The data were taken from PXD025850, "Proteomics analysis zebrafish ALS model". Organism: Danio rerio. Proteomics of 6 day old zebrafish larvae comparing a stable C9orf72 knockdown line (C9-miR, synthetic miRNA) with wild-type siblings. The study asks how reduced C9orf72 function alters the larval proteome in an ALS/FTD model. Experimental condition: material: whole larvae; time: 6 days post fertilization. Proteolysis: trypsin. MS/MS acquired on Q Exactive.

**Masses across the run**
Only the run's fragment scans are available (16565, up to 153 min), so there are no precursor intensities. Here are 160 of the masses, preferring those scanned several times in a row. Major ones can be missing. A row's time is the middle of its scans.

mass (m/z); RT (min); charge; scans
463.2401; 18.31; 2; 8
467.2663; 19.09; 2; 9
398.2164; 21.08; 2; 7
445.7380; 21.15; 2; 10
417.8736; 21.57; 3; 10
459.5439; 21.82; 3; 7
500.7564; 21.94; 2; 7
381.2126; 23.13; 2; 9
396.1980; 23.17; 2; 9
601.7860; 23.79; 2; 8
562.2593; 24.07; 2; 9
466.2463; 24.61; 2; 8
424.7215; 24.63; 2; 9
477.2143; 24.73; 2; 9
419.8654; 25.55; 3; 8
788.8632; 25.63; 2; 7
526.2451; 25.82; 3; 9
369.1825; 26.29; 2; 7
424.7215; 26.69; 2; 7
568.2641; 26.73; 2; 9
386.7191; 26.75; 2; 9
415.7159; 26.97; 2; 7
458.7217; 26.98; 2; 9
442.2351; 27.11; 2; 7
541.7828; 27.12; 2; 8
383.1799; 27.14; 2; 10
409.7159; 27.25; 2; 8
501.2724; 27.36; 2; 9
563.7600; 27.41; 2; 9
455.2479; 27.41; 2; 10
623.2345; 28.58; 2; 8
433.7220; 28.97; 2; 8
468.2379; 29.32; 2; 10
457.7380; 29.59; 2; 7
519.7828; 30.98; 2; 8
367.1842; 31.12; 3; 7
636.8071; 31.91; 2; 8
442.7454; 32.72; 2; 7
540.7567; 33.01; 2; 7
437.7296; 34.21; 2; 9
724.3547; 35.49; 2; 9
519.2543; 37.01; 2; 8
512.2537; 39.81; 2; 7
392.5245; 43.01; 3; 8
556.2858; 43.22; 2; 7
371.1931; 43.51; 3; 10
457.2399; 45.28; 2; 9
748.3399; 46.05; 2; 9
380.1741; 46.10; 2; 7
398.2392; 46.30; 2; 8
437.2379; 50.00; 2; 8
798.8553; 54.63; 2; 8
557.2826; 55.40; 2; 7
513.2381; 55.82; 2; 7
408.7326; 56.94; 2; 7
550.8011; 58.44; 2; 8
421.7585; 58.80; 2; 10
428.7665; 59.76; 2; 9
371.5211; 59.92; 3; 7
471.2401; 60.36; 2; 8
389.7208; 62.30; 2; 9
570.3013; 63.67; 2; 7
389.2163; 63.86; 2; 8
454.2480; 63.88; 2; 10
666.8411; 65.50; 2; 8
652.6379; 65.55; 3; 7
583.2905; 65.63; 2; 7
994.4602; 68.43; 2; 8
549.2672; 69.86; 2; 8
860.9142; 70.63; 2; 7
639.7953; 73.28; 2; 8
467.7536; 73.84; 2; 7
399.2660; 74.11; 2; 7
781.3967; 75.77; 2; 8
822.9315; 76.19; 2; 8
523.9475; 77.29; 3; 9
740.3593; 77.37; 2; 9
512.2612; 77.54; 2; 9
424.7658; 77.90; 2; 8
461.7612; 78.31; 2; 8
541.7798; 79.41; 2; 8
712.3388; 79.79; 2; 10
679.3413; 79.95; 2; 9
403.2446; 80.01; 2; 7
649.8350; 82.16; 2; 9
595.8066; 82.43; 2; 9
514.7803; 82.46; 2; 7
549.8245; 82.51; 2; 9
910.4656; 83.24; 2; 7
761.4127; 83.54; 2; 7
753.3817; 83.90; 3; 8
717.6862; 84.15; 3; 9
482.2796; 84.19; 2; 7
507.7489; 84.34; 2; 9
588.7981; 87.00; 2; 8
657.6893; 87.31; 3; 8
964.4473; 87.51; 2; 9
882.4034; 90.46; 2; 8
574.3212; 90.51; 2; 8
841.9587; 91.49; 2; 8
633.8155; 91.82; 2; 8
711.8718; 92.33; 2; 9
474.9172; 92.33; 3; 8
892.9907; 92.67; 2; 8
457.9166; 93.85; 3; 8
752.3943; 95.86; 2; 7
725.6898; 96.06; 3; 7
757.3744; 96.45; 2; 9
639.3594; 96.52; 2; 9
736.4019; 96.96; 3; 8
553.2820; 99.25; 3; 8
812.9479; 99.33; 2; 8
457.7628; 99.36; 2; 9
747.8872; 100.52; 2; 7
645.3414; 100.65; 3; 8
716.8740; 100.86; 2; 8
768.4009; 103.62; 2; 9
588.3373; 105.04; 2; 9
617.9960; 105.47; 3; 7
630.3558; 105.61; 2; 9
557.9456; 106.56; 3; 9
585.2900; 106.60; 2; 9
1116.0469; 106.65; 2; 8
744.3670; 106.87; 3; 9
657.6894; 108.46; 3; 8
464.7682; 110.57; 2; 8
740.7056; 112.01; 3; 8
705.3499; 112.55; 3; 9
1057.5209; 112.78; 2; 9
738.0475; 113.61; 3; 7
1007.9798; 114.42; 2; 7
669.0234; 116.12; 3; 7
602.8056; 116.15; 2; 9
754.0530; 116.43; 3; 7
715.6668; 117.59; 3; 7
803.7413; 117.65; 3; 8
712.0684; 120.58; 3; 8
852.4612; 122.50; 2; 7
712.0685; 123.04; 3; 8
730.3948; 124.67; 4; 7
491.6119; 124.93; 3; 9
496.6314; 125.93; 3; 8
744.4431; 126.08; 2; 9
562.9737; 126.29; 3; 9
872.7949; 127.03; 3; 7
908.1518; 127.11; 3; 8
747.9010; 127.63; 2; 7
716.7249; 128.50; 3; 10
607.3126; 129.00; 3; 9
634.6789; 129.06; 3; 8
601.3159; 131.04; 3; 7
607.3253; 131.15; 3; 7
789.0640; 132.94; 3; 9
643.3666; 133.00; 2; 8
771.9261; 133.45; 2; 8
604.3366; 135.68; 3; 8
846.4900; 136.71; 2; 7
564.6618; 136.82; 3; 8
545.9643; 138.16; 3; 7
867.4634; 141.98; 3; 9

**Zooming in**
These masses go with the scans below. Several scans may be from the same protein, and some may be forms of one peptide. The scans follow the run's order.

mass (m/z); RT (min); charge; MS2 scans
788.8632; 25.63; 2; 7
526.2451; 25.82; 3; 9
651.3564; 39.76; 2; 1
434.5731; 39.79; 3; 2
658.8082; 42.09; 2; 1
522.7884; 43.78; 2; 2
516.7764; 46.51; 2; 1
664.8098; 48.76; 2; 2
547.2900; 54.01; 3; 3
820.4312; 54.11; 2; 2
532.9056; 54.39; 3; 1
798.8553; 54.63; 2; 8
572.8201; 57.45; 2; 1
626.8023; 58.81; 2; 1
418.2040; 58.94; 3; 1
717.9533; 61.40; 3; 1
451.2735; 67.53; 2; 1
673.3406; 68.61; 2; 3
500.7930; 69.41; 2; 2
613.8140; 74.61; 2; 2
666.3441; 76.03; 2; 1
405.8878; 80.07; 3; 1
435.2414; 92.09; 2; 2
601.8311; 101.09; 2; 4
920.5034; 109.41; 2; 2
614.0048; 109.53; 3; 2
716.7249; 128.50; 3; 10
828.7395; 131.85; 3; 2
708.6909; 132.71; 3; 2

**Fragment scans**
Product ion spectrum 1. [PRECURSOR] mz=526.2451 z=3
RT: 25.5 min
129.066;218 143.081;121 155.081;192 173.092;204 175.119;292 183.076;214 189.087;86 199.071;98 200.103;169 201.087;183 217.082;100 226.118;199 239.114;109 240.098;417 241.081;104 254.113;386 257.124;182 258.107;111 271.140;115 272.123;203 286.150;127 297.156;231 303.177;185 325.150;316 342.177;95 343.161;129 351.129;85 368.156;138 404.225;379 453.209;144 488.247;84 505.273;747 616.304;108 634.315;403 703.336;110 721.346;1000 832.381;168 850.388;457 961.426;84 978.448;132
Top hit: EAAAQQQESETTQR
How sure: high
Other possibilities: none
Source protein: Rhodopsin (rho, P35359)
Fragment matches: y1 at 175.119 | y2 at 303.177 | y3 at 404.225 | y4 at 505.273 | y5 at 634.315 | y6 at 721.346 | y7 at 850.388 | y8 at 978.448 | b2 at 201.087 | b3 at 272.123 | b4 at 343.161 | y2-NH3 at 286.150 | y4-NH3 at 488.247 | y5-H2O at 616.304 | y6-H2O at 703.336 | y7-H2O at 832.381 | y8-NH3 at 961.426 | b2-H2O at 183.076 | b3-H2O at 254.113 | b4-H2O at 325.150 | b5-H2O at 453.209 | a2 at 173.092 | internal AA at 143.081 | internal ES-CO at 189.087 | internal ES-H2O at 199.071 | internal AQ at 200.103 | internal ES at 217.082 | internal QE-H2O at 240.098 | internal QQ at 257.124 | internal QE at 258.107 | internal AAQ at 271.140 | internal AAAQ at 342.177

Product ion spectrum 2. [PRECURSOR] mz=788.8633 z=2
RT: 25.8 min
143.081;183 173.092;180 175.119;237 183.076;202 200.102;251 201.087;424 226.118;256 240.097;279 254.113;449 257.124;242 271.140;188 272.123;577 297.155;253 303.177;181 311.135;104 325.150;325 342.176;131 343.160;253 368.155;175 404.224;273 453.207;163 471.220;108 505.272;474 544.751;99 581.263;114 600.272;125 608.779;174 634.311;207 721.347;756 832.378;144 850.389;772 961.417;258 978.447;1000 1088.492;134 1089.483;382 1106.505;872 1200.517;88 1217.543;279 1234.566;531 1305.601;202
The same neutral mass as scan 1, at another charge and at about the same time. Shared peaks include that scan's y1, y2, y3, y4, y5, y6, y7 and y8.
Top hit: EAAAQQQESETTQR
How sure: high
Other possibilities: none
Source protein: Rhodopsin (rho, P35359)
Fragment matches: y1 at 175.119 | y2 at 303.177 | y3 at 404.224 | y4 at 505.272 | y5 at 634.311 | y6 at 721.347 | y7 at 850.389 | y8 at 978.447 | y9 at 1106.505 | y10 at 1234.566 | y11 at 1305.601 | b2 at 201.087 | b3 at 272.123 | b4 at 343.160 | b5 at 471.220 | y7-H2O at 832.378 | y8-NH3 at 961.417 | y9-H2O at 1088.492 | y9-NH3 at 1089.483 | y9-H2O++ at 544.751 | y10-NH3 at 1217.543 | y10-H2O++ at 608.779 | b2-H2O at 183.076 | b3-H2O at 254.113 | b4-H2O at 325.150 | b5-H2O at 453.207 | b6-H2O at 581.263 | a2 at 173.092 | internal AA at 143.081 | internal AQ at 200.102 | internal QQ at 257.124 | internal AAQ at 271.140 | internal AAAQ at 342.176

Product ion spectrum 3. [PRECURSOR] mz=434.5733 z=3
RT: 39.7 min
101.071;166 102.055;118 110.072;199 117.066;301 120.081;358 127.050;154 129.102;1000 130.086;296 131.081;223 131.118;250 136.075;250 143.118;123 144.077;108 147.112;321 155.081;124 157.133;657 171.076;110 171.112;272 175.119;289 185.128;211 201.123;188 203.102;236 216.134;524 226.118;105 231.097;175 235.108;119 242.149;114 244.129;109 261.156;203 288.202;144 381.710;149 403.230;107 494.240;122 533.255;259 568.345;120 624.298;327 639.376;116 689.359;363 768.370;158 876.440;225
Top hit: ALLQSGAKPDSSK
How sure: fairly high
Other possibilities: none
Source protein: Glycogen debranching enzyme isoform X2 (agla, A0AC58H2E3)
Fragment matches: y1 at 147.112 | y5 at 533.255 | y9 at 876.440 | b2 at 185.128 | y1-H2O at 129.102 | y1-NH3 at 130.086 | y2-H2O at 216.134 | y10-NH3++ at 494.240 | a2 at 157.133 | imm. Q at 101.071

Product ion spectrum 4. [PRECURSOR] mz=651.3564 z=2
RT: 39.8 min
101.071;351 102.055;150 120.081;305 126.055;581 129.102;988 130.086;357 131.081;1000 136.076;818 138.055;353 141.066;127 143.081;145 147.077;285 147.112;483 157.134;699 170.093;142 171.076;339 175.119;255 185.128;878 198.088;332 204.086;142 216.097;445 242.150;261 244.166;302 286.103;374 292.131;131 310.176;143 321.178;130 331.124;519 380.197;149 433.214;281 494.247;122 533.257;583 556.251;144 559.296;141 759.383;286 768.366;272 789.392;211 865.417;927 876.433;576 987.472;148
The same neutral mass as scan 3, at another charge and at about the same time. The peaks in common include that scan's b2, y1, y5 and y9.
Top hit: ALLQSGAKPDSSK
How sure: fairly high
Other possibilities: none
Source protein: Glycogen debranching enzyme isoform X2 (agla, A0AC58H2E3)
Fragment matches: y1 at 147.112 | y3 at 321.178 | y5 at 533.257 | y9 at 876.433 | y11++ at 559.296 | b2 at 185.128 | y1-H2O at 129.102 | y1-NH3 at 130.086 | y10-NH3 at 987.472 | a2 at 157.134 | internal SGA-H2O at 198.088 | internal SGA at 216.097 | imm. Q at 101.071

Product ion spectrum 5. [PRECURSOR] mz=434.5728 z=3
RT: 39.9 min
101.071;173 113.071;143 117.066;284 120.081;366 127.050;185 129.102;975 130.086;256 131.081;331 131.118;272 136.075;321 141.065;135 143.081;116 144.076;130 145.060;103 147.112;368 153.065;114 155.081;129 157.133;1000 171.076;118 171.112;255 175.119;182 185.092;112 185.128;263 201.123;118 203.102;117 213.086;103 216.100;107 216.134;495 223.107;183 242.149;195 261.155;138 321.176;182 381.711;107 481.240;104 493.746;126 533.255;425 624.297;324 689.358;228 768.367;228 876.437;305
Same precursor as scan 3 and at about the same time. The peaks in common include that scan's b2, y1, y5 and y9.
Top hit: ALLQSGAKPDSSK
How sure: fairly high
Other possibilities: none
Source protein: Glycogen debranching enzyme isoform X2 (agla, A0AC58H2E3)
Fragment matches: y1 at 147.112 | y3 at 321.176 | y5 at 533.255 | y9 at 876.437 | b2 at 185.128 | y1-H2O at 129.102 | y1-NH3 at 130.086 | y2-H2O at 216.134 | y10-H2O++ at 493.746 | a2 at 157.133 | imm. Q at 101.071

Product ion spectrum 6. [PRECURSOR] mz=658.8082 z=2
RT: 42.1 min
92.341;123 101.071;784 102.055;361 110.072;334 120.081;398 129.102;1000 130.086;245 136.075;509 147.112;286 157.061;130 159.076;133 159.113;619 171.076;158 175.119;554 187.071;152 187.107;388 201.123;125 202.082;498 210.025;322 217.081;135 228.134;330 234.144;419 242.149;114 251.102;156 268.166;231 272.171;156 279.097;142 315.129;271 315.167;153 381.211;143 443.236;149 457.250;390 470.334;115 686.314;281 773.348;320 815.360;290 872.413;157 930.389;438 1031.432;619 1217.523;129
Top hit: VSVTDENDNAPR
How sure: high
Other possibilities: none
Source protein: Protocadherin-16 (dchs1b, A0A8M9QL21)
Fragment matches: y1 at 175.119 | y2 at 272.171 | y4 at 457.250 | y6 at 686.314 | y7 at 815.360 | y8 at 930.389 | y9 at 1031.432 | y11 at 1217.523 | b2 at 187.107 | b3-H2O at 268.166 | a2 at 159.113 | imm. E at 102.055

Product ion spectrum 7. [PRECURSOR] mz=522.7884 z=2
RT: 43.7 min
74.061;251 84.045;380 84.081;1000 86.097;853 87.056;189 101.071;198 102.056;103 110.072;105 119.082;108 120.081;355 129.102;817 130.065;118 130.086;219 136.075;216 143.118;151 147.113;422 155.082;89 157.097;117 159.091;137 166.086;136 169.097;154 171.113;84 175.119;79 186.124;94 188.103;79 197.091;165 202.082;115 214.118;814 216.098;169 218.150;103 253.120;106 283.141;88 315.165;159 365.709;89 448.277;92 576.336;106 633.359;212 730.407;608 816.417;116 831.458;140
Top hit: VNTPGGASTLK
How sure: high
Other possibilities: none
Source protein: Complement C3 (c3a.2, Q3MU74)
Fragment matches: y1 at 147.113 | y4 at 448.277 | y6 at 576.336 | y7 at 633.359 | y8 at 730.407 | y8++ at 365.709 | y9 at 831.458 | b2 at 214.118 | b3 at 315.165 | y1-H2O at 129.102 | y1-NH3 at 130.086 | b2-NH3 at 197.091 | a2 at 186.124 | internal PG at 155.082 | internal NT-CO at 188.103 | internal NT at 216.098 | internal PGGA at 283.141 | imm. T at 74.061 | imm. K-NH3 at 84.081 | imm. L/I at 86.097 | imm. N at 87.056

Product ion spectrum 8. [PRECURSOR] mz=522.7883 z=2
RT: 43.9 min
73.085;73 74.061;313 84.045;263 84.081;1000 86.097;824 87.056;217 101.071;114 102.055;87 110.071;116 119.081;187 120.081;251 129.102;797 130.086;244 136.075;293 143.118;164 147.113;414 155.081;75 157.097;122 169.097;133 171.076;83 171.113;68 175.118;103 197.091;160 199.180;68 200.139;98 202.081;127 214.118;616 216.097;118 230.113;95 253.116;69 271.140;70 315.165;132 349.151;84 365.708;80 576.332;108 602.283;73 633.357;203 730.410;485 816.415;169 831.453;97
The same precursor as scan 7 and at about the same time. Recurring here: scan 7's b2, b3, y1, y6, y7, y8, y8++ and y9.
Top hit: VNTPGGASTLK
How sure: high
Other possibilities: none
Source protein: Complement C3 (c3a.2, Q3MU74)
Fragment matches: y1 at 147.113 | y6 at 576.332 | y7 at 633.357 | y8 at 730.410 | y8++ at 365.708 | y9 at 831.453 | b2 at 214.118 | b3 at 315.165 | y1-H2O at 129.102 | y1-NH3 at 130.086 | b2-NH3 at 197.091 | internal GAS at 216.097 | imm. T at 74.061 | imm. K-NH3 at 84.081 | imm. L/I at 86.097 | imm. N at 87.056

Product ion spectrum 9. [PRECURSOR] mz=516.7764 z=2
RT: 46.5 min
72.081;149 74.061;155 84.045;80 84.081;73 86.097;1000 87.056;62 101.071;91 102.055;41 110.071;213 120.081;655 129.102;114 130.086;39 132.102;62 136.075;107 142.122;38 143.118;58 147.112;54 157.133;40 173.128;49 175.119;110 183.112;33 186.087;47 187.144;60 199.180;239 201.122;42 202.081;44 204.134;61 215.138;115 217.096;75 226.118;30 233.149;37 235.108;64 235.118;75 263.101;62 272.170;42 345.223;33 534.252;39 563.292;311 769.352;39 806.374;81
Top hit: IIQDPQYR
How sure: fairly high
Other possibilities: none
Source protein: Glycogen debranching enzyme isoform X2 (agla, A0AC58H2E3)
Fragment matches: y1 at 175.119 | y4 at 563.292 | y6 at 806.374 | a2 at 199.180 | imm. Q-NH3 at 84.045 | imm. L/I at 86.097 | imm. Q at 101.071 | imm. Y at 136.075

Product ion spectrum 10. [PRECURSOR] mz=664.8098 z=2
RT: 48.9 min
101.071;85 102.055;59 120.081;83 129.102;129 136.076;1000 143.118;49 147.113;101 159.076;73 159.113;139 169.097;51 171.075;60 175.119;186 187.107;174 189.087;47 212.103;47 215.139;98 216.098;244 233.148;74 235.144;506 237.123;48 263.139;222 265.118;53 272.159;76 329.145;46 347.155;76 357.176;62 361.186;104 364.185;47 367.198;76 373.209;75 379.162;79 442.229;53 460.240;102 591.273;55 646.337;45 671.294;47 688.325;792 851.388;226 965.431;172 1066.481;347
Top hit: VYTNYPTEGER
How sure: high
Other possibilities: none
Source protein: Glycogen debranching enzyme isoform X2 (agla, A0AC58H2E3)
Fragment matches: y1 at 175.119 | y3 at 361.186 | y5 at 591.273 | y6 at 688.325 | y7 at 851.388 | y8 at 965.431 | y9 at 1066.481 | b2 at 263.139 | b3 at 364.185 | y6-NH3 at 671.294 | a2 at 235.144 | internal TN at 216.098 | internal YT-CO at 237.123 | internal YT at 265.118 | internal YTN at 379.162 | imm. E at 102.055 | imm. Y at 136.076

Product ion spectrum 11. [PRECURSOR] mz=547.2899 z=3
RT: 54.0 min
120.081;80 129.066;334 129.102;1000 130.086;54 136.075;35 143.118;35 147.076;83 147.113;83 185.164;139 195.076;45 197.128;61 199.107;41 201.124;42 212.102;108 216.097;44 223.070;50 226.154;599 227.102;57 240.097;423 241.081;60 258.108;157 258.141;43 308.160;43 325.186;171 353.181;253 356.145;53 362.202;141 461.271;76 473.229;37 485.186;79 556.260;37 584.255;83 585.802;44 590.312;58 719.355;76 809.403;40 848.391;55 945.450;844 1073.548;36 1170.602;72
Top hit: EQIVPKPEEEVSQK
How sure: high
Other possibilities: none
Source protein: Large ribosomal subunit protein uL22 (rpl17, Q7T1K0)
Fragment matches: y1 at 147.113 | y3 at 362.202 | y4 at 461.271 | y5 at 590.312 | y6 at 719.355 | y7 at 848.391 | y8 at 945.450 | y8++ at 473.229 | y9 at 1073.548 | y10 at 1170.602 | y10++ at 585.802 | b2 at 258.108 | y1-H2O at 129.102 | y1-NH3 at 130.086 | y2-NH3 at 258.141 | b2-H2O at 240.097 | b2-NH3 at 241.081 | b3-H2O at 353.181 | internal VP at 197.128 | internal PE-CO at 199.107 | internal SQ at 216.097 | internal PK at 226.154 | internal PE at 227.102 | internal PEE at 356.145 | internal PEEE at 485.186 | internal PEEEV at 584.255

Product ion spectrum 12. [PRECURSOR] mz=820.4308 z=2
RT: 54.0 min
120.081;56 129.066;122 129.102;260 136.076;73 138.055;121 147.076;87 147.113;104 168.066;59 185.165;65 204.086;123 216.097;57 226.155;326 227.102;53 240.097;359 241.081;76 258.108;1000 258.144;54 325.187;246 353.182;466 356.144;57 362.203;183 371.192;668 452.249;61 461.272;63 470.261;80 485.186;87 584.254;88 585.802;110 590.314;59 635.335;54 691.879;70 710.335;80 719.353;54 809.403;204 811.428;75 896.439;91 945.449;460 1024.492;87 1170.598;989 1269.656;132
The same neutral mass as scan 11, in a different charge state and at about the same time. Recurring here: that scan's y1, y3, y4, y5, y6, y8, y10 and y10++.
Top hit: EQIVPKPEEEVSQK
How sure: high
Other possibilities: none
Source protein: Large ribosomal subunit protein uL22 (rpl17, Q7T1K0)
Fragment matches: y1 at 147.113 | y3 at 362.203 | y4 at 461.272 | y5 at 590.314 | y6 at 719.353 | y8 at 945.449 | y10 at 1170.598 | y10++ at 585.802 | y11 at 1269.656 | y11++ at 635.335 | y12++ at 691.879 | b2 at 258.108 | b3 at 371.192 | b4 at 470.261 | y1-H2O at 129.102 | y2-NH3 at 258.144 | b2-H2O at 240.097 | b2-NH3 at 241.081 | b3-H2O at 353.182 | b4-H2O at 452.249 | p-H2O++ at 811.428 | internal SQ at 216.097 | internal PK at 226.155 | internal PE at 227.102 | internal PEE at 356.144 | internal PEEE at 485.186 | internal PEEEV at 584.254 | internal PKPEEE at 710.335

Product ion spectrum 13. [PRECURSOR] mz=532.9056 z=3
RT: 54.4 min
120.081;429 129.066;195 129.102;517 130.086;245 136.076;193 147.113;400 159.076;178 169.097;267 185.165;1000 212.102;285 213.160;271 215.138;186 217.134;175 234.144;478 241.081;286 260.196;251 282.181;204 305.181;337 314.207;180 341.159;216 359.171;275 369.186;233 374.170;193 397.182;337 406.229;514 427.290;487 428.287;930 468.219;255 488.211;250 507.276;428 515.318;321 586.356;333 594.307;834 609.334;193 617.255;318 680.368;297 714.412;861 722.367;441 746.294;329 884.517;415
Top hit: NPFEEEEGASTTASK
How sure: high
Other possibilities: none
Source protein: Rhodopsin (rho, P35359)
Fragment matches: y1 at 147.113 | y2 at 234.144 | y3 at 305.181 | y4 at 406.229 | y5 at 507.276 | y6 at 594.307 | y8 at 722.367 | b2 at 212.102 | b3 at 359.171 | b4 at 488.211 | b5 at 617.255 | b6 at 746.294 | y1-H2O at 129.102 | y1-NH3 at 130.086 | b3-H2O at 341.159 | internal PFE at 374.170 | imm. F at 120.081

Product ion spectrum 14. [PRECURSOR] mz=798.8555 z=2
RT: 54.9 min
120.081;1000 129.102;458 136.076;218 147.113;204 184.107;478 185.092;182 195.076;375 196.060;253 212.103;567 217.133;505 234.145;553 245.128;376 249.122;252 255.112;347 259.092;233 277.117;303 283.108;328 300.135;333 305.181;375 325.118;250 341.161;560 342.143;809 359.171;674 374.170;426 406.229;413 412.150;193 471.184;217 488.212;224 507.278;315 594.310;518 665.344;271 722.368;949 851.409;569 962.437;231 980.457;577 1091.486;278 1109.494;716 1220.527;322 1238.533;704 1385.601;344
The same neutral mass as scan 13, at another charge and at about the same time. The peaks in common include scan 13's b4, y1, y2, y3, y4, y5, y6 and y8.
Top hit: NPFEEEEGASTTASK
How sure: high
Other possibilities: none
Source protein: Rhodopsin (rho, P35359)
Fragment matches: y1 at 147.113 | y2 at 234.145 | y3 at 305.181 | y4 at 406.229 | y5 at 507.278 | y6 at 594.310 | y7 at 665.344 | y8 at 722.368 | y9 at 851.409 | y10 at 980.457 | y11 at 1109.494 | y12 at 1238.533 | y13 at 1385.601 | b2 at 212.103 | b3 at 359.171 | b4 at 488.212 | y1-H2O at 129.102 | y10-H2O at 962.437 | y11-H2O at 1091.486 | y12-H2O at 1220.527 | b2-NH3 at 195.076 | b3-H2O at 341.161 | b3-NH3 at 342.143 | b4-NH3 at 471.184 | a2 at 184.107 | internal PF-CO at 217.133 | internal PF at 245.128 | internal FE-CO at 249.122 | internal EE at 259.092 | internal FE at 277.117 | internal PFE at 374.170 | imm. F at 120.081

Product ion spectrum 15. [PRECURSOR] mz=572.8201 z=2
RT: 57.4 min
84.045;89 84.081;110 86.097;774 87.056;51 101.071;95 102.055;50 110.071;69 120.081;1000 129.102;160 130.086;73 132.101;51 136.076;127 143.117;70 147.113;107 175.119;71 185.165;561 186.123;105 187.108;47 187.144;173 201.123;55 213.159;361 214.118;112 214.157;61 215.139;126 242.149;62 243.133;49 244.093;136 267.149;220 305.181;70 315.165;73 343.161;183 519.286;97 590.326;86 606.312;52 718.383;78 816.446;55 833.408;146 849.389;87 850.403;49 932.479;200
Top hit: VLVDQASGLSR
How sure: high
Other possibilities: none
Source protein: ELAV-like protein 1a isoform X1 (elavl1a, A0AC58GEJ1)
Fragment matches: y1 at 175.119 | y5 at 519.286 | y6 at 590.326 | y7 at 718.383 | y8 at 833.408 | y9 at 932.479 | b2 at 213.159 | a2 at 185.165 | internal VDQ at 343.161 | imm. Q-NH3 at 84.045 | imm. L/I at 86.097 | imm. Q at 101.071

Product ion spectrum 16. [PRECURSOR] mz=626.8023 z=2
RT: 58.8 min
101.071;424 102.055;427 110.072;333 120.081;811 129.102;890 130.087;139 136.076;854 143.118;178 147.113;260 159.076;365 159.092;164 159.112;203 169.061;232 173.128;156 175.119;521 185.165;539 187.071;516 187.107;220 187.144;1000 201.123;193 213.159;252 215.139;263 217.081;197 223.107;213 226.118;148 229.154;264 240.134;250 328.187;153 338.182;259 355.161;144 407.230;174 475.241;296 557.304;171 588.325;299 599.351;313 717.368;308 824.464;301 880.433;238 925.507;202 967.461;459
Top hit: EGVSYEIHYR
How sure: high
Other possibilities: none
Source protein: Ependymin (epdl2, F1R8R9)
Fragment matches: y1 at 175.119 | y2 at 338.182 | y3 at 475.241 | y4 at 588.325 | y5 at 717.368 | y6 at 880.433 | y7 at 967.461 | b2 at 187.071 | b2-H2O at 169.061 | b4-H2O at 355.161 | a1 at 102.055 | a2 at 159.076 | imm. H at 110.072 | imm. Y at 136.076
Probably co-isolated: VLDTPGAPQNLK (2+, m/z 626.85): y1 at 147.113 | b2 at 213.159 | b3 at 328.187 | y5 at 599.351 | y8 at 824.464 | y9 at 925.507

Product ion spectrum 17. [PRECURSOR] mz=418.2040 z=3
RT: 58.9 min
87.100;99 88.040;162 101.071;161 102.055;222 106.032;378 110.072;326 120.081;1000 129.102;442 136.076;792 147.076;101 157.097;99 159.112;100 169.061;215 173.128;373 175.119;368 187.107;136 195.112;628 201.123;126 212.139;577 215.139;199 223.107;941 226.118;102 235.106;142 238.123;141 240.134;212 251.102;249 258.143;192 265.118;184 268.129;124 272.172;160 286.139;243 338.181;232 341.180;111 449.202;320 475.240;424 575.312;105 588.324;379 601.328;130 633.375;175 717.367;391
The same neutral mass as scan 16, in a different charge state and at about the same time. Recurring here: scan 16's y1, y2, y3, y4 and y5.
Top hit: EGVSYEIHYR
How sure: high
Other possibilities: none
Source protein: Ependymin (epdl2, F1R8R9)
Fragment matches: y1 at 175.119 | y2 at 338.181 | y3 at 475.240 | y3++ at 238.123 | y4 at 588.324 | y5 at 717.367 | b3 at 286.139 | b2-H2O at 169.061 | b3-H2O at 268.129 | a1 at 102.055 | a3 at 258.143 | imm. H at 110.072 | imm. Y at 136.076

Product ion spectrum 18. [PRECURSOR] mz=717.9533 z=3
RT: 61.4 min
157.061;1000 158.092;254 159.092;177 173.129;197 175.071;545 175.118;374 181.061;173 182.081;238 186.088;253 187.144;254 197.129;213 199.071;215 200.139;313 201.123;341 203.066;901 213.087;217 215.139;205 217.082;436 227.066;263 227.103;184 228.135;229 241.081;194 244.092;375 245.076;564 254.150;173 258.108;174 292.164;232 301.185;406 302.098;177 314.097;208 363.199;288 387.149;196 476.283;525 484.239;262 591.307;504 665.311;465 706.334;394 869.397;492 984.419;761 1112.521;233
Top hit: SDEDEEGDYKDYDDITSR
How sure: high
Other possibilities: none
Source protein: Complement C3 (c3a.2, Q3MU74)
Fragment matches: y1 at 175.118 | y3 at 363.199 | y4 at 476.283 | y5 at 591.307 | y6 at 706.334 | y7 at 869.397 | y8 at 984.419 | y9 at 1112.521 | b2 at 203.066 | y1-NH3 at 158.092 | b3-H2O at 314.097 | a2 at 175.071 | internal IT-CO at 187.144 | internal IT-H2O at 197.129 | internal IT at 215.139 | internal DE-CO at 217.082 | internal DE-H2O at 227.066 | internal DE at 245.076 | internal YK at 292.164 | internal EGD at 302.098

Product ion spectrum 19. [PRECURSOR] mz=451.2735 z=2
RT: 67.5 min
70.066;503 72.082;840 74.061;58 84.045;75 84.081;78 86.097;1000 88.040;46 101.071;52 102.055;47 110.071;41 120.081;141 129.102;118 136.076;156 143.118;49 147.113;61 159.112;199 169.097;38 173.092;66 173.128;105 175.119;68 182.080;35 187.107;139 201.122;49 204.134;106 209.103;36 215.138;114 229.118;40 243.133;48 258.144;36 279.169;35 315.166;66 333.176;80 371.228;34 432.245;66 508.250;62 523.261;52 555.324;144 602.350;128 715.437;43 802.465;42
Top hit: VSLGLVEGK
How sure: high
Other possibilities: none
Source protein: Complement C3 (c3a.2, Q3MU74)
Fragment matches: y1 at 147.113 | y2 at 204.134 | y3 at 333.176 | y4 at 432.245 | y6 at 602.350 | y7 at 715.437 | y8 at 802.465 | b2 at 187.107 | y1-H2O at 129.102 | y3-H2O at 315.166 | b2-H2O at 169.097 | a2 at 159.112 | internal SL-CO at 173.128 | internal SL at 201.122 | internal VE at 229.118 | internal SLG at 258.144 | internal SLGL at 371.228 | imm. V at 72.082 | imm. E-H2O at 84.045 | imm. K-NH3 at 84.081 | imm. L/I at 86.097 | imm. E at 102.055

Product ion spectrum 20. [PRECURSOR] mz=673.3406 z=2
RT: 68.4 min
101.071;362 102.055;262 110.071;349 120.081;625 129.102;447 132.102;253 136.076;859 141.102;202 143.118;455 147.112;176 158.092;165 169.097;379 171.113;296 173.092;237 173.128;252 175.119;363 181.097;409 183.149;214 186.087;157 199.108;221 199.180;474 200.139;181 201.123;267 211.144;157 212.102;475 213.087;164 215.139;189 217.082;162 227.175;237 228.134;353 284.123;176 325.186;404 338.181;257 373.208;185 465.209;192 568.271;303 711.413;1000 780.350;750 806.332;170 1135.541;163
Top hit: LPNLQPDTEYR
How sure: high
Other possibilities: none
Source protein: Fibronectin (fn1b, A2CEW3)
Fragment matches: y1 at 175.119 | y2 at 338.181 | y4 at 568.271 | y6 at 780.350 | y9 at 1135.541 | b2 at 211.144 | b3 at 325.186 | y1-NH3 at 158.092 | a2 at 183.149 | imm. Q at 101.071 | imm. E at 102.055 | imm. Y at 136.076

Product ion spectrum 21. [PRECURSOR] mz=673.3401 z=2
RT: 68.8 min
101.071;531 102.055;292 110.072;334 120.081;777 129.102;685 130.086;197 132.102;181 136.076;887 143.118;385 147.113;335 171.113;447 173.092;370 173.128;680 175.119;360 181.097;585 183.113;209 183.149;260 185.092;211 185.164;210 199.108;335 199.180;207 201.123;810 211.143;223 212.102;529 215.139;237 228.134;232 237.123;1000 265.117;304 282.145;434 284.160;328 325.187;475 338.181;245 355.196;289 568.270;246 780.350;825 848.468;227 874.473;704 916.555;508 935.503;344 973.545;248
The same precursor as scan 20 and at about the same time. Shared peaks include that scan's b2, b3, y1, y2, y4 and y6.
Top hit: LPNLQPDTEYR
How sure: high
Other possibilities: none
Source protein: Fibronectin (fn1b, A2CEW3)
Fragment matches: y1 at 175.119 | y2 at 338.181 | y4 at 568.270 | y6 at 780.350 | b2 at 211.143 | b3 at 325.187 | a2 at 183.149 | imm. Q at 101.071 | imm. E at 102.055 | imm. Y at 136.076

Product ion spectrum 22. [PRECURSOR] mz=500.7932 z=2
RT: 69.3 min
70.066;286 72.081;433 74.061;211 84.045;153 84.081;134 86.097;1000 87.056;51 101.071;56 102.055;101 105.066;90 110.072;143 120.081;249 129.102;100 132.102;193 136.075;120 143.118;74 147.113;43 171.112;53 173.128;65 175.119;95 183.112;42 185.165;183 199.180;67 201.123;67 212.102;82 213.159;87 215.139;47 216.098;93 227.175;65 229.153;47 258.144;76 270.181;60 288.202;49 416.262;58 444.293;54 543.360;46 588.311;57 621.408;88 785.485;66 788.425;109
Top hit: SQELVGVLR
How sure: high
Other possibilities: none
Source protein: Glycogen debranching enzyme isoform X2 (agla, A0AC58H2E3)
Fragment matches: y1 at 175.119 | y2 at 288.202 | y4 at 444.293 | y5 at 543.360 | y7 at 785.485 | b2 at 216.098 | internal LVG at 270.181 | imm. V at 72.081 | imm. E-H2O at 84.045 | imm. L/I at 86.097 | imm. Q at 101.071 | imm. E at 102.055

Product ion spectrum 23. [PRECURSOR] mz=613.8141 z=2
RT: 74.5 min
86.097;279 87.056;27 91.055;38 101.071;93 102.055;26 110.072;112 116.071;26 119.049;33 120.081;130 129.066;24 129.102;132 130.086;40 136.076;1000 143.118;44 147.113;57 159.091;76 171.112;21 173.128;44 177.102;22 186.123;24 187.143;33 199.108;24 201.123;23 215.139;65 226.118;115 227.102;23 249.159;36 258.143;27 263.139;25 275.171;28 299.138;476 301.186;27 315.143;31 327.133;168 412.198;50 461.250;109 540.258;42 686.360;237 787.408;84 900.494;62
Top hit: YYLTPQWQK
How sure: high
Other possibilities: none
Source protein: Transporter (slc6a9, Q4FIV6)
Fragment matches: y1 at 147.113 | y2 at 275.171 | y3 at 461.250 | y5 at 686.360 | y6 at 787.408 | y7 at 900.494 | b2 at 327.133 | y1-H2O at 129.102 | y1-NH3 at 130.086 | y2-NH3 at 258.143 | a2 at 299.138 | internal TP-CO at 171.112 | internal LT-CO at 187.143 | internal TP at 199.108 | internal LT at 215.139 | internal PQ at 226.118 | internal QW at 315.143 | internal PQW at 412.198 | internal PQWQ at 540.258 | imm. L/I at 86.097 | imm. Q at 101.071 | imm. Y at 136.076 | imm. W at 159.091

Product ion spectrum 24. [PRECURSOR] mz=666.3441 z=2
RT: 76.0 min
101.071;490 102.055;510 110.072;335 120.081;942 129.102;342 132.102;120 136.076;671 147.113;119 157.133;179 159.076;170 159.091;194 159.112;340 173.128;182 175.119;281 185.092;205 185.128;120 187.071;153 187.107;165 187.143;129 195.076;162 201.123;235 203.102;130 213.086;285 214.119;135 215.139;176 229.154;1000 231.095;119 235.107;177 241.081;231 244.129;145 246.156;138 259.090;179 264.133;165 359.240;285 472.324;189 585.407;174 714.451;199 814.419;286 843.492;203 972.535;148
Top hit: ETEEEELILAR
How sure: fairly high
Other possibilities: none
Source protein: Complement C3 (c3a.2, Q3MU74)
Fragment matches: y1 at 175.119 | y2 at 246.156 | y3 at 359.240 | y4 at 472.324 | y5 at 585.407 | y6 at 714.451 | y7 at 843.492 | y8 at 972.535 | b2 at 231.095 | b2-H2O at 213.086 | a1 at 102.055 | a2 at 203.102

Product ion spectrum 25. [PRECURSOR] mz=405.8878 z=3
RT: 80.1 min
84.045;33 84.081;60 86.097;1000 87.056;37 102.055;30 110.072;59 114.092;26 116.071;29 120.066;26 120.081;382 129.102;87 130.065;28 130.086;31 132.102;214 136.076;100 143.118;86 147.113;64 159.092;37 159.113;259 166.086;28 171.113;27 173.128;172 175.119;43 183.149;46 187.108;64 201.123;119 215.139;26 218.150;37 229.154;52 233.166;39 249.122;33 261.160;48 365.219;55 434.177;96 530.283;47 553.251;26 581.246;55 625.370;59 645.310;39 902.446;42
Top hit: ISLSGIDHFAR
How sure: high
Other possibilities: none
Source protein: Calsyntenin-1 (clstn1, F1R520)
Fragment matches: y1 at 175.119 | y4 at 530.283 | y5 at 645.310 | y8 at 902.446 | b2 at 201.123 | a2 at 173.128 | internal GI-CO at 143.118 | internal GI at 171.113 | imm. L/I at 86.097 | imm. H at 110.072 | imm. F at 120.081

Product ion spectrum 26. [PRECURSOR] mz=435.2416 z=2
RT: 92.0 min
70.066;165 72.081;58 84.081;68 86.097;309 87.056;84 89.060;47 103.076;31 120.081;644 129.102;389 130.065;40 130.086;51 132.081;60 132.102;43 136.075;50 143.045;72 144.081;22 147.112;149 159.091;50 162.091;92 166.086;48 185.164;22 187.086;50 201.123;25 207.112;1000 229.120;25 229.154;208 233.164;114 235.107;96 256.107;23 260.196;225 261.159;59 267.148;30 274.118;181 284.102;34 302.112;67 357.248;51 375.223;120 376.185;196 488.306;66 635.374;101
Top hit: SFFIDLK
How sure: high
Other possibilities: none
Source protein: Complement C3 (c3a.2, Q3MU74)
Fragment matches: y1 at 147.112 | y2 at 260.196 | y3 at 375.223 | y4 at 488.306 | y5 at 635.374 | b2 at 235.107 | y1-H2O at 129.102 | y1-NH3 at 130.086 | a2 at 207.112 | internal FI-CO at 233.164 | internal FI at 261.159 | internal FID at 376.185 | imm. K-NH3 at 84.081 | imm. L/I at 86.097 | imm. F at 120.081

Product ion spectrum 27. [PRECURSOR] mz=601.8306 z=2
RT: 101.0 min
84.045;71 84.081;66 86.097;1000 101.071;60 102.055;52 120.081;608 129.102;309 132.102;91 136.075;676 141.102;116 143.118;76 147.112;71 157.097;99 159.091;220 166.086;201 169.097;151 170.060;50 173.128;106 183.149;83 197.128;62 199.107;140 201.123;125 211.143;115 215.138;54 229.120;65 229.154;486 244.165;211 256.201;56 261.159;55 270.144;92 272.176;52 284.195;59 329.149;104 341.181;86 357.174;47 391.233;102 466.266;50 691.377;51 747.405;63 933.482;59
Top hit: GVLWQEVFPK
How sure: high
Other possibilities: none
Source protein: Glycogen debranching enzyme isoform X2 (agla, A0AC58H2E3)
Fragment matches: y1 at 147.112 | y2 at 244.165 | y3 at 391.233 | y6 at 747.405 | y7 at 933.482 | b2 at 157.097 | a2 at 129.102 | internal EV-CO at 201.123 | internal EV at 229.120 | internal QEV at 357.174 | imm. E-H2O at 84.045 | imm. K-NH3 at 84.081 | imm. L/I at 86.097 | imm. Q at 101.071 | imm. E at 102.055 | imm. F at 120.081 | imm. W at 159.091

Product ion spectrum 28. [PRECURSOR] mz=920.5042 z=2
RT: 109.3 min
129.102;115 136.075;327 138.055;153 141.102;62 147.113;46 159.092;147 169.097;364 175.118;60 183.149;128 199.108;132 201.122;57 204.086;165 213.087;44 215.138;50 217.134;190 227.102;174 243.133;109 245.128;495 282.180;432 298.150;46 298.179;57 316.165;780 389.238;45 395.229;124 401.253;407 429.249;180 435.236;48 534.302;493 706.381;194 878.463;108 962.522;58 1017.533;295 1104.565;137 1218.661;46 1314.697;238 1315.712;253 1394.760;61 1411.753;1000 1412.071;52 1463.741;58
Top hit: FPALPPLSPALSDVPYR
How sure: high
Other possibilities: none
Source protein: Glycogen debranching enzyme isoform X2 (agla, A0AC58H2E3)
Fragment matches: y1 at 175.118 | y3 at 435.236 | y4 at 534.302 | y9 at 1017.533 | y10 at 1104.565 | y12 at 1314.697 | y13 at 1411.753 | y13++ at 706.381 | b2 at 245.128 | b3 at 316.165 | b4 at 429.249 | a2 at 217.134 | a4 at 401.253 | internal PA-CO at 141.102 | internal PA at 169.097 | internal LS at 201.122 | internal PAL at 282.180 | internal PPLS at 395.229 | imm. Y at 136.075

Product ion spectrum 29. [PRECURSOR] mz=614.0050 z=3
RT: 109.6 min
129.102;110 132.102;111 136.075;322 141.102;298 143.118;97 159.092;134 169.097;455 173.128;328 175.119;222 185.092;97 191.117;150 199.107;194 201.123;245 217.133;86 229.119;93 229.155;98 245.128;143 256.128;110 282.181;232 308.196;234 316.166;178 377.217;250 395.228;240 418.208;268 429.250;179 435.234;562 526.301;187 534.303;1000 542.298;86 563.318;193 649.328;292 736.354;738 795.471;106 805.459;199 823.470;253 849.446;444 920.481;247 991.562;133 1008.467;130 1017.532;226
The same neutral mass as scan 28, in a different charge state and at about the same time. Shared peaks include scan 28's b2, b3, b4, y1, y3, y4 and y9.
Top hit: FPALPPLSPALSDVPYR
How sure: high
Other possibilities: none
Source protein: Glycogen debranching enzyme isoform X2 (agla, A0AC58H2E3)
Fragment matches: y1 at 175.119 | y3 at 435.234 | y4 at 534.303 | y5 at 649.328 | y6 at 736.354 | y7 at 849.446 | y8 at 920.481 | y9 at 1017.532 | b2 at 245.128 | b3 at 316.166 | b4 at 429.250 | b5 at 526.301 | b8 at 823.470 | b10 at 991.562 | y3-NH3 at 418.208 | b8-H2O at 805.459 | a2 at 217.133 | a8 at 795.471 | internal PA-CO at 141.102 | internal PA at 169.097 | internal LS-CO at 173.128 | internal SP at 185.092 | internal LS at 201.123 | internal SPA at 256.128 | internal PAL at 282.181 | internal LPP at 308.196 | internal PPLS at 395.228 | internal PPLSPA at 563.318 | imm. Y at 136.075

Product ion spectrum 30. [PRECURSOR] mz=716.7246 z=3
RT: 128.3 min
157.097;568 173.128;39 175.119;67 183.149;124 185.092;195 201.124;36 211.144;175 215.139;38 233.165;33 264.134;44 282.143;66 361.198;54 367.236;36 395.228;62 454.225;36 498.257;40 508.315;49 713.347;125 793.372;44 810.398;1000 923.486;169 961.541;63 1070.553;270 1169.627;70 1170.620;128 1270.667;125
Top hit: SPPLLEGALTVFLPSQHWR
How sure: high
Other possibilities: none
Source protein: Ependymin (epdl2, F1R8R9)
Fragment matches: y1 at 175.119 | y2 at 361.198 | y3 at 498.257 | y5 at 713.347 | y6 at 810.398 | y7 at 923.486 | y8 at 1070.553 | y9 at 1169.627 | y10 at 1270.667 | b2 at 185.092 | b3 at 282.143 | b4 at 395.228 | b5 at 508.315 | y6-NH3 at 793.372 | b3-H2O at 264.134 | b10-H2O at 961.541 | a2 at 157.097 | a4 at 367.236 | internal TV-CO at 173.128 | internal PL-CO at 183.149 | internal TV at 201.124 | internal PL at 211.144 | internal LT at 215.139

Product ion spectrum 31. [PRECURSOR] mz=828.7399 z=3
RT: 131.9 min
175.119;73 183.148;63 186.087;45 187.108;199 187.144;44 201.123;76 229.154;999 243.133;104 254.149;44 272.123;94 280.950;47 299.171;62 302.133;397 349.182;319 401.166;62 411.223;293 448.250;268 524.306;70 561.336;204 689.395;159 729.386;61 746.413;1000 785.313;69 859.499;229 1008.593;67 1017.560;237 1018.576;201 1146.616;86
Top hit: SVDLGDDDFLGGFEGTLGQIVSSR
How sure: fairly high
Other possibilities: none
Source protein: Copine-3 (cpne1, A0A8M2BH47)
Fragment matches: y1 at 175.119 | y3 at 349.182 | y4 at 448.250 | y5 at 561.336 | y6 at 689.395 | y7 at 746.413 | y8 at 859.499 | y10 at 1017.560 | y11 at 1146.616 | b2 at 187.108 | b3 at 302.133 | y7-NH3 at 729.386 | internal GQ at 186.087 | internal LGQ at 299.171 | internal DLGD at 401.166

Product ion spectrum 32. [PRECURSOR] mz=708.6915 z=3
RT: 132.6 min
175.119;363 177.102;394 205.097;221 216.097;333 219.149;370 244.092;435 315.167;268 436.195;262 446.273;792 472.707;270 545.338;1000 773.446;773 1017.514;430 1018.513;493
Top hit: GFSQVFVDQVDEDIVAVTR
How sure: fairly high
Other possibilities: none
Source protein: Glycogen debranching enzyme isoform X2 (agla, A0AC58H2E3)
Fragment matches: y1 at 175.119 | y4 at 446.273 | y5 at 545.338 | y7 at 773.446 | y9 at 1017.514 | b2 at 205.097 | a2 at 177.102 | internal SQ at 216.097 | internal DQ at 244.092 | internal SQV at 315.167 | y9 isotope at 1018.513

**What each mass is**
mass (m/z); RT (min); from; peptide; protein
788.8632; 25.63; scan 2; EAAAQQQESETTQR; rho
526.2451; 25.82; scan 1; EAAAQQQESETTQR; rho
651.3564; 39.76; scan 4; ALLQSGAKPDSSK; agla
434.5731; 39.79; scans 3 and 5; ALLQSGAKPDSSK; agla
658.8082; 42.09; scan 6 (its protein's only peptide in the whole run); VSVTDENDNAPR; dchs1b (rests on one peptide)
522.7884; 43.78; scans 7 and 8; VNTPGGASTLK; c3a.2
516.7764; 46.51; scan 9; IIQDPQYR; agla
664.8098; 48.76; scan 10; VYTNYPTEGER; agla
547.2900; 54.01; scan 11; EQIVPKPEEEVSQK; rpl17
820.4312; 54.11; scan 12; EQIVPKPEEEVSQK; rpl17
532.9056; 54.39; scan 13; NPFEEEEGASTTASK; rho
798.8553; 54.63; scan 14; NPFEEEEGASTTASK; rho
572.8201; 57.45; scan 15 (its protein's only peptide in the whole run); VLVDQASGLSR; elavl1a (rests on one peptide)
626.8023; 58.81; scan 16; EGVSYEIHYR; epdl2
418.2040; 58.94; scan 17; EGVSYEIHYR; epdl2
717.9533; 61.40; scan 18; SDEDEEGDYKDYDDITSR; c3a.2
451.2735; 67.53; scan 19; VSLGLVEGK; c3a.2
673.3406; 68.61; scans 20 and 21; LPNLQPDTEYR; fn1b
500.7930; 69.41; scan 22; SQELVGVLR; agla
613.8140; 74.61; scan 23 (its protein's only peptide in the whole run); YYLTPQWQK; slc6a9 (rests on one peptide)
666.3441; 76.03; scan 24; ETEEEELILAR; c3a.2
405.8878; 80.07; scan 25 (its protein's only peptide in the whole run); ISLSGIDHFAR; clstn1 (rests on one peptide)
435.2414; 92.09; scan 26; SFFIDLK; c3a.2
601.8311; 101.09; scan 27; GVLWQEVFPK; agla
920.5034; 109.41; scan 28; FPALPPLSPALSDVPYR; agla
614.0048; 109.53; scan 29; FPALPPLSPALSDVPYR; agla
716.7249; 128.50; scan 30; SPPLLEGALTVFLPSQHWR; epdl2
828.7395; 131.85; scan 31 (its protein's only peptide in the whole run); SVDLGDDDFLGGFEGTLGQIVSSR; cpne1 (rests on one peptide)
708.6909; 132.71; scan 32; GFSQVFVDQVDEDIVAVTR; agla

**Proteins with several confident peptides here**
- Scans 1, 2, 13 and 14: 2 peptides of Rhodopsin (rho, P35359). These scans cover residues 232-245 and 326-340 of its 354 residues.
- Scans 3, 4, 5, 9, 10, 22, 27, 28, 29 and 32: 7 peptides of Glycogen debranching enzyme isoform X2 (agla, A0AC58H2E3). These scans cover residues 45-55, 286-295, 315-327, 336-343, 717-735, 857-865 and 1054-1070 of its 1533 residues.
- Scans 7, 8, 18, 19, 24 and 26: 5 peptides of Complement C3 (c3a.2, Q3MU74). These scans cover residues 416-426, 734-762, 824-830 and 1580-1588 of its 1651 residues.
- Scans 16, 17 and 30: 2 peptides of Ependymin (epdl2, F1R8R9). These scans cover residues 25-43 and 80-89 of its 213 residues.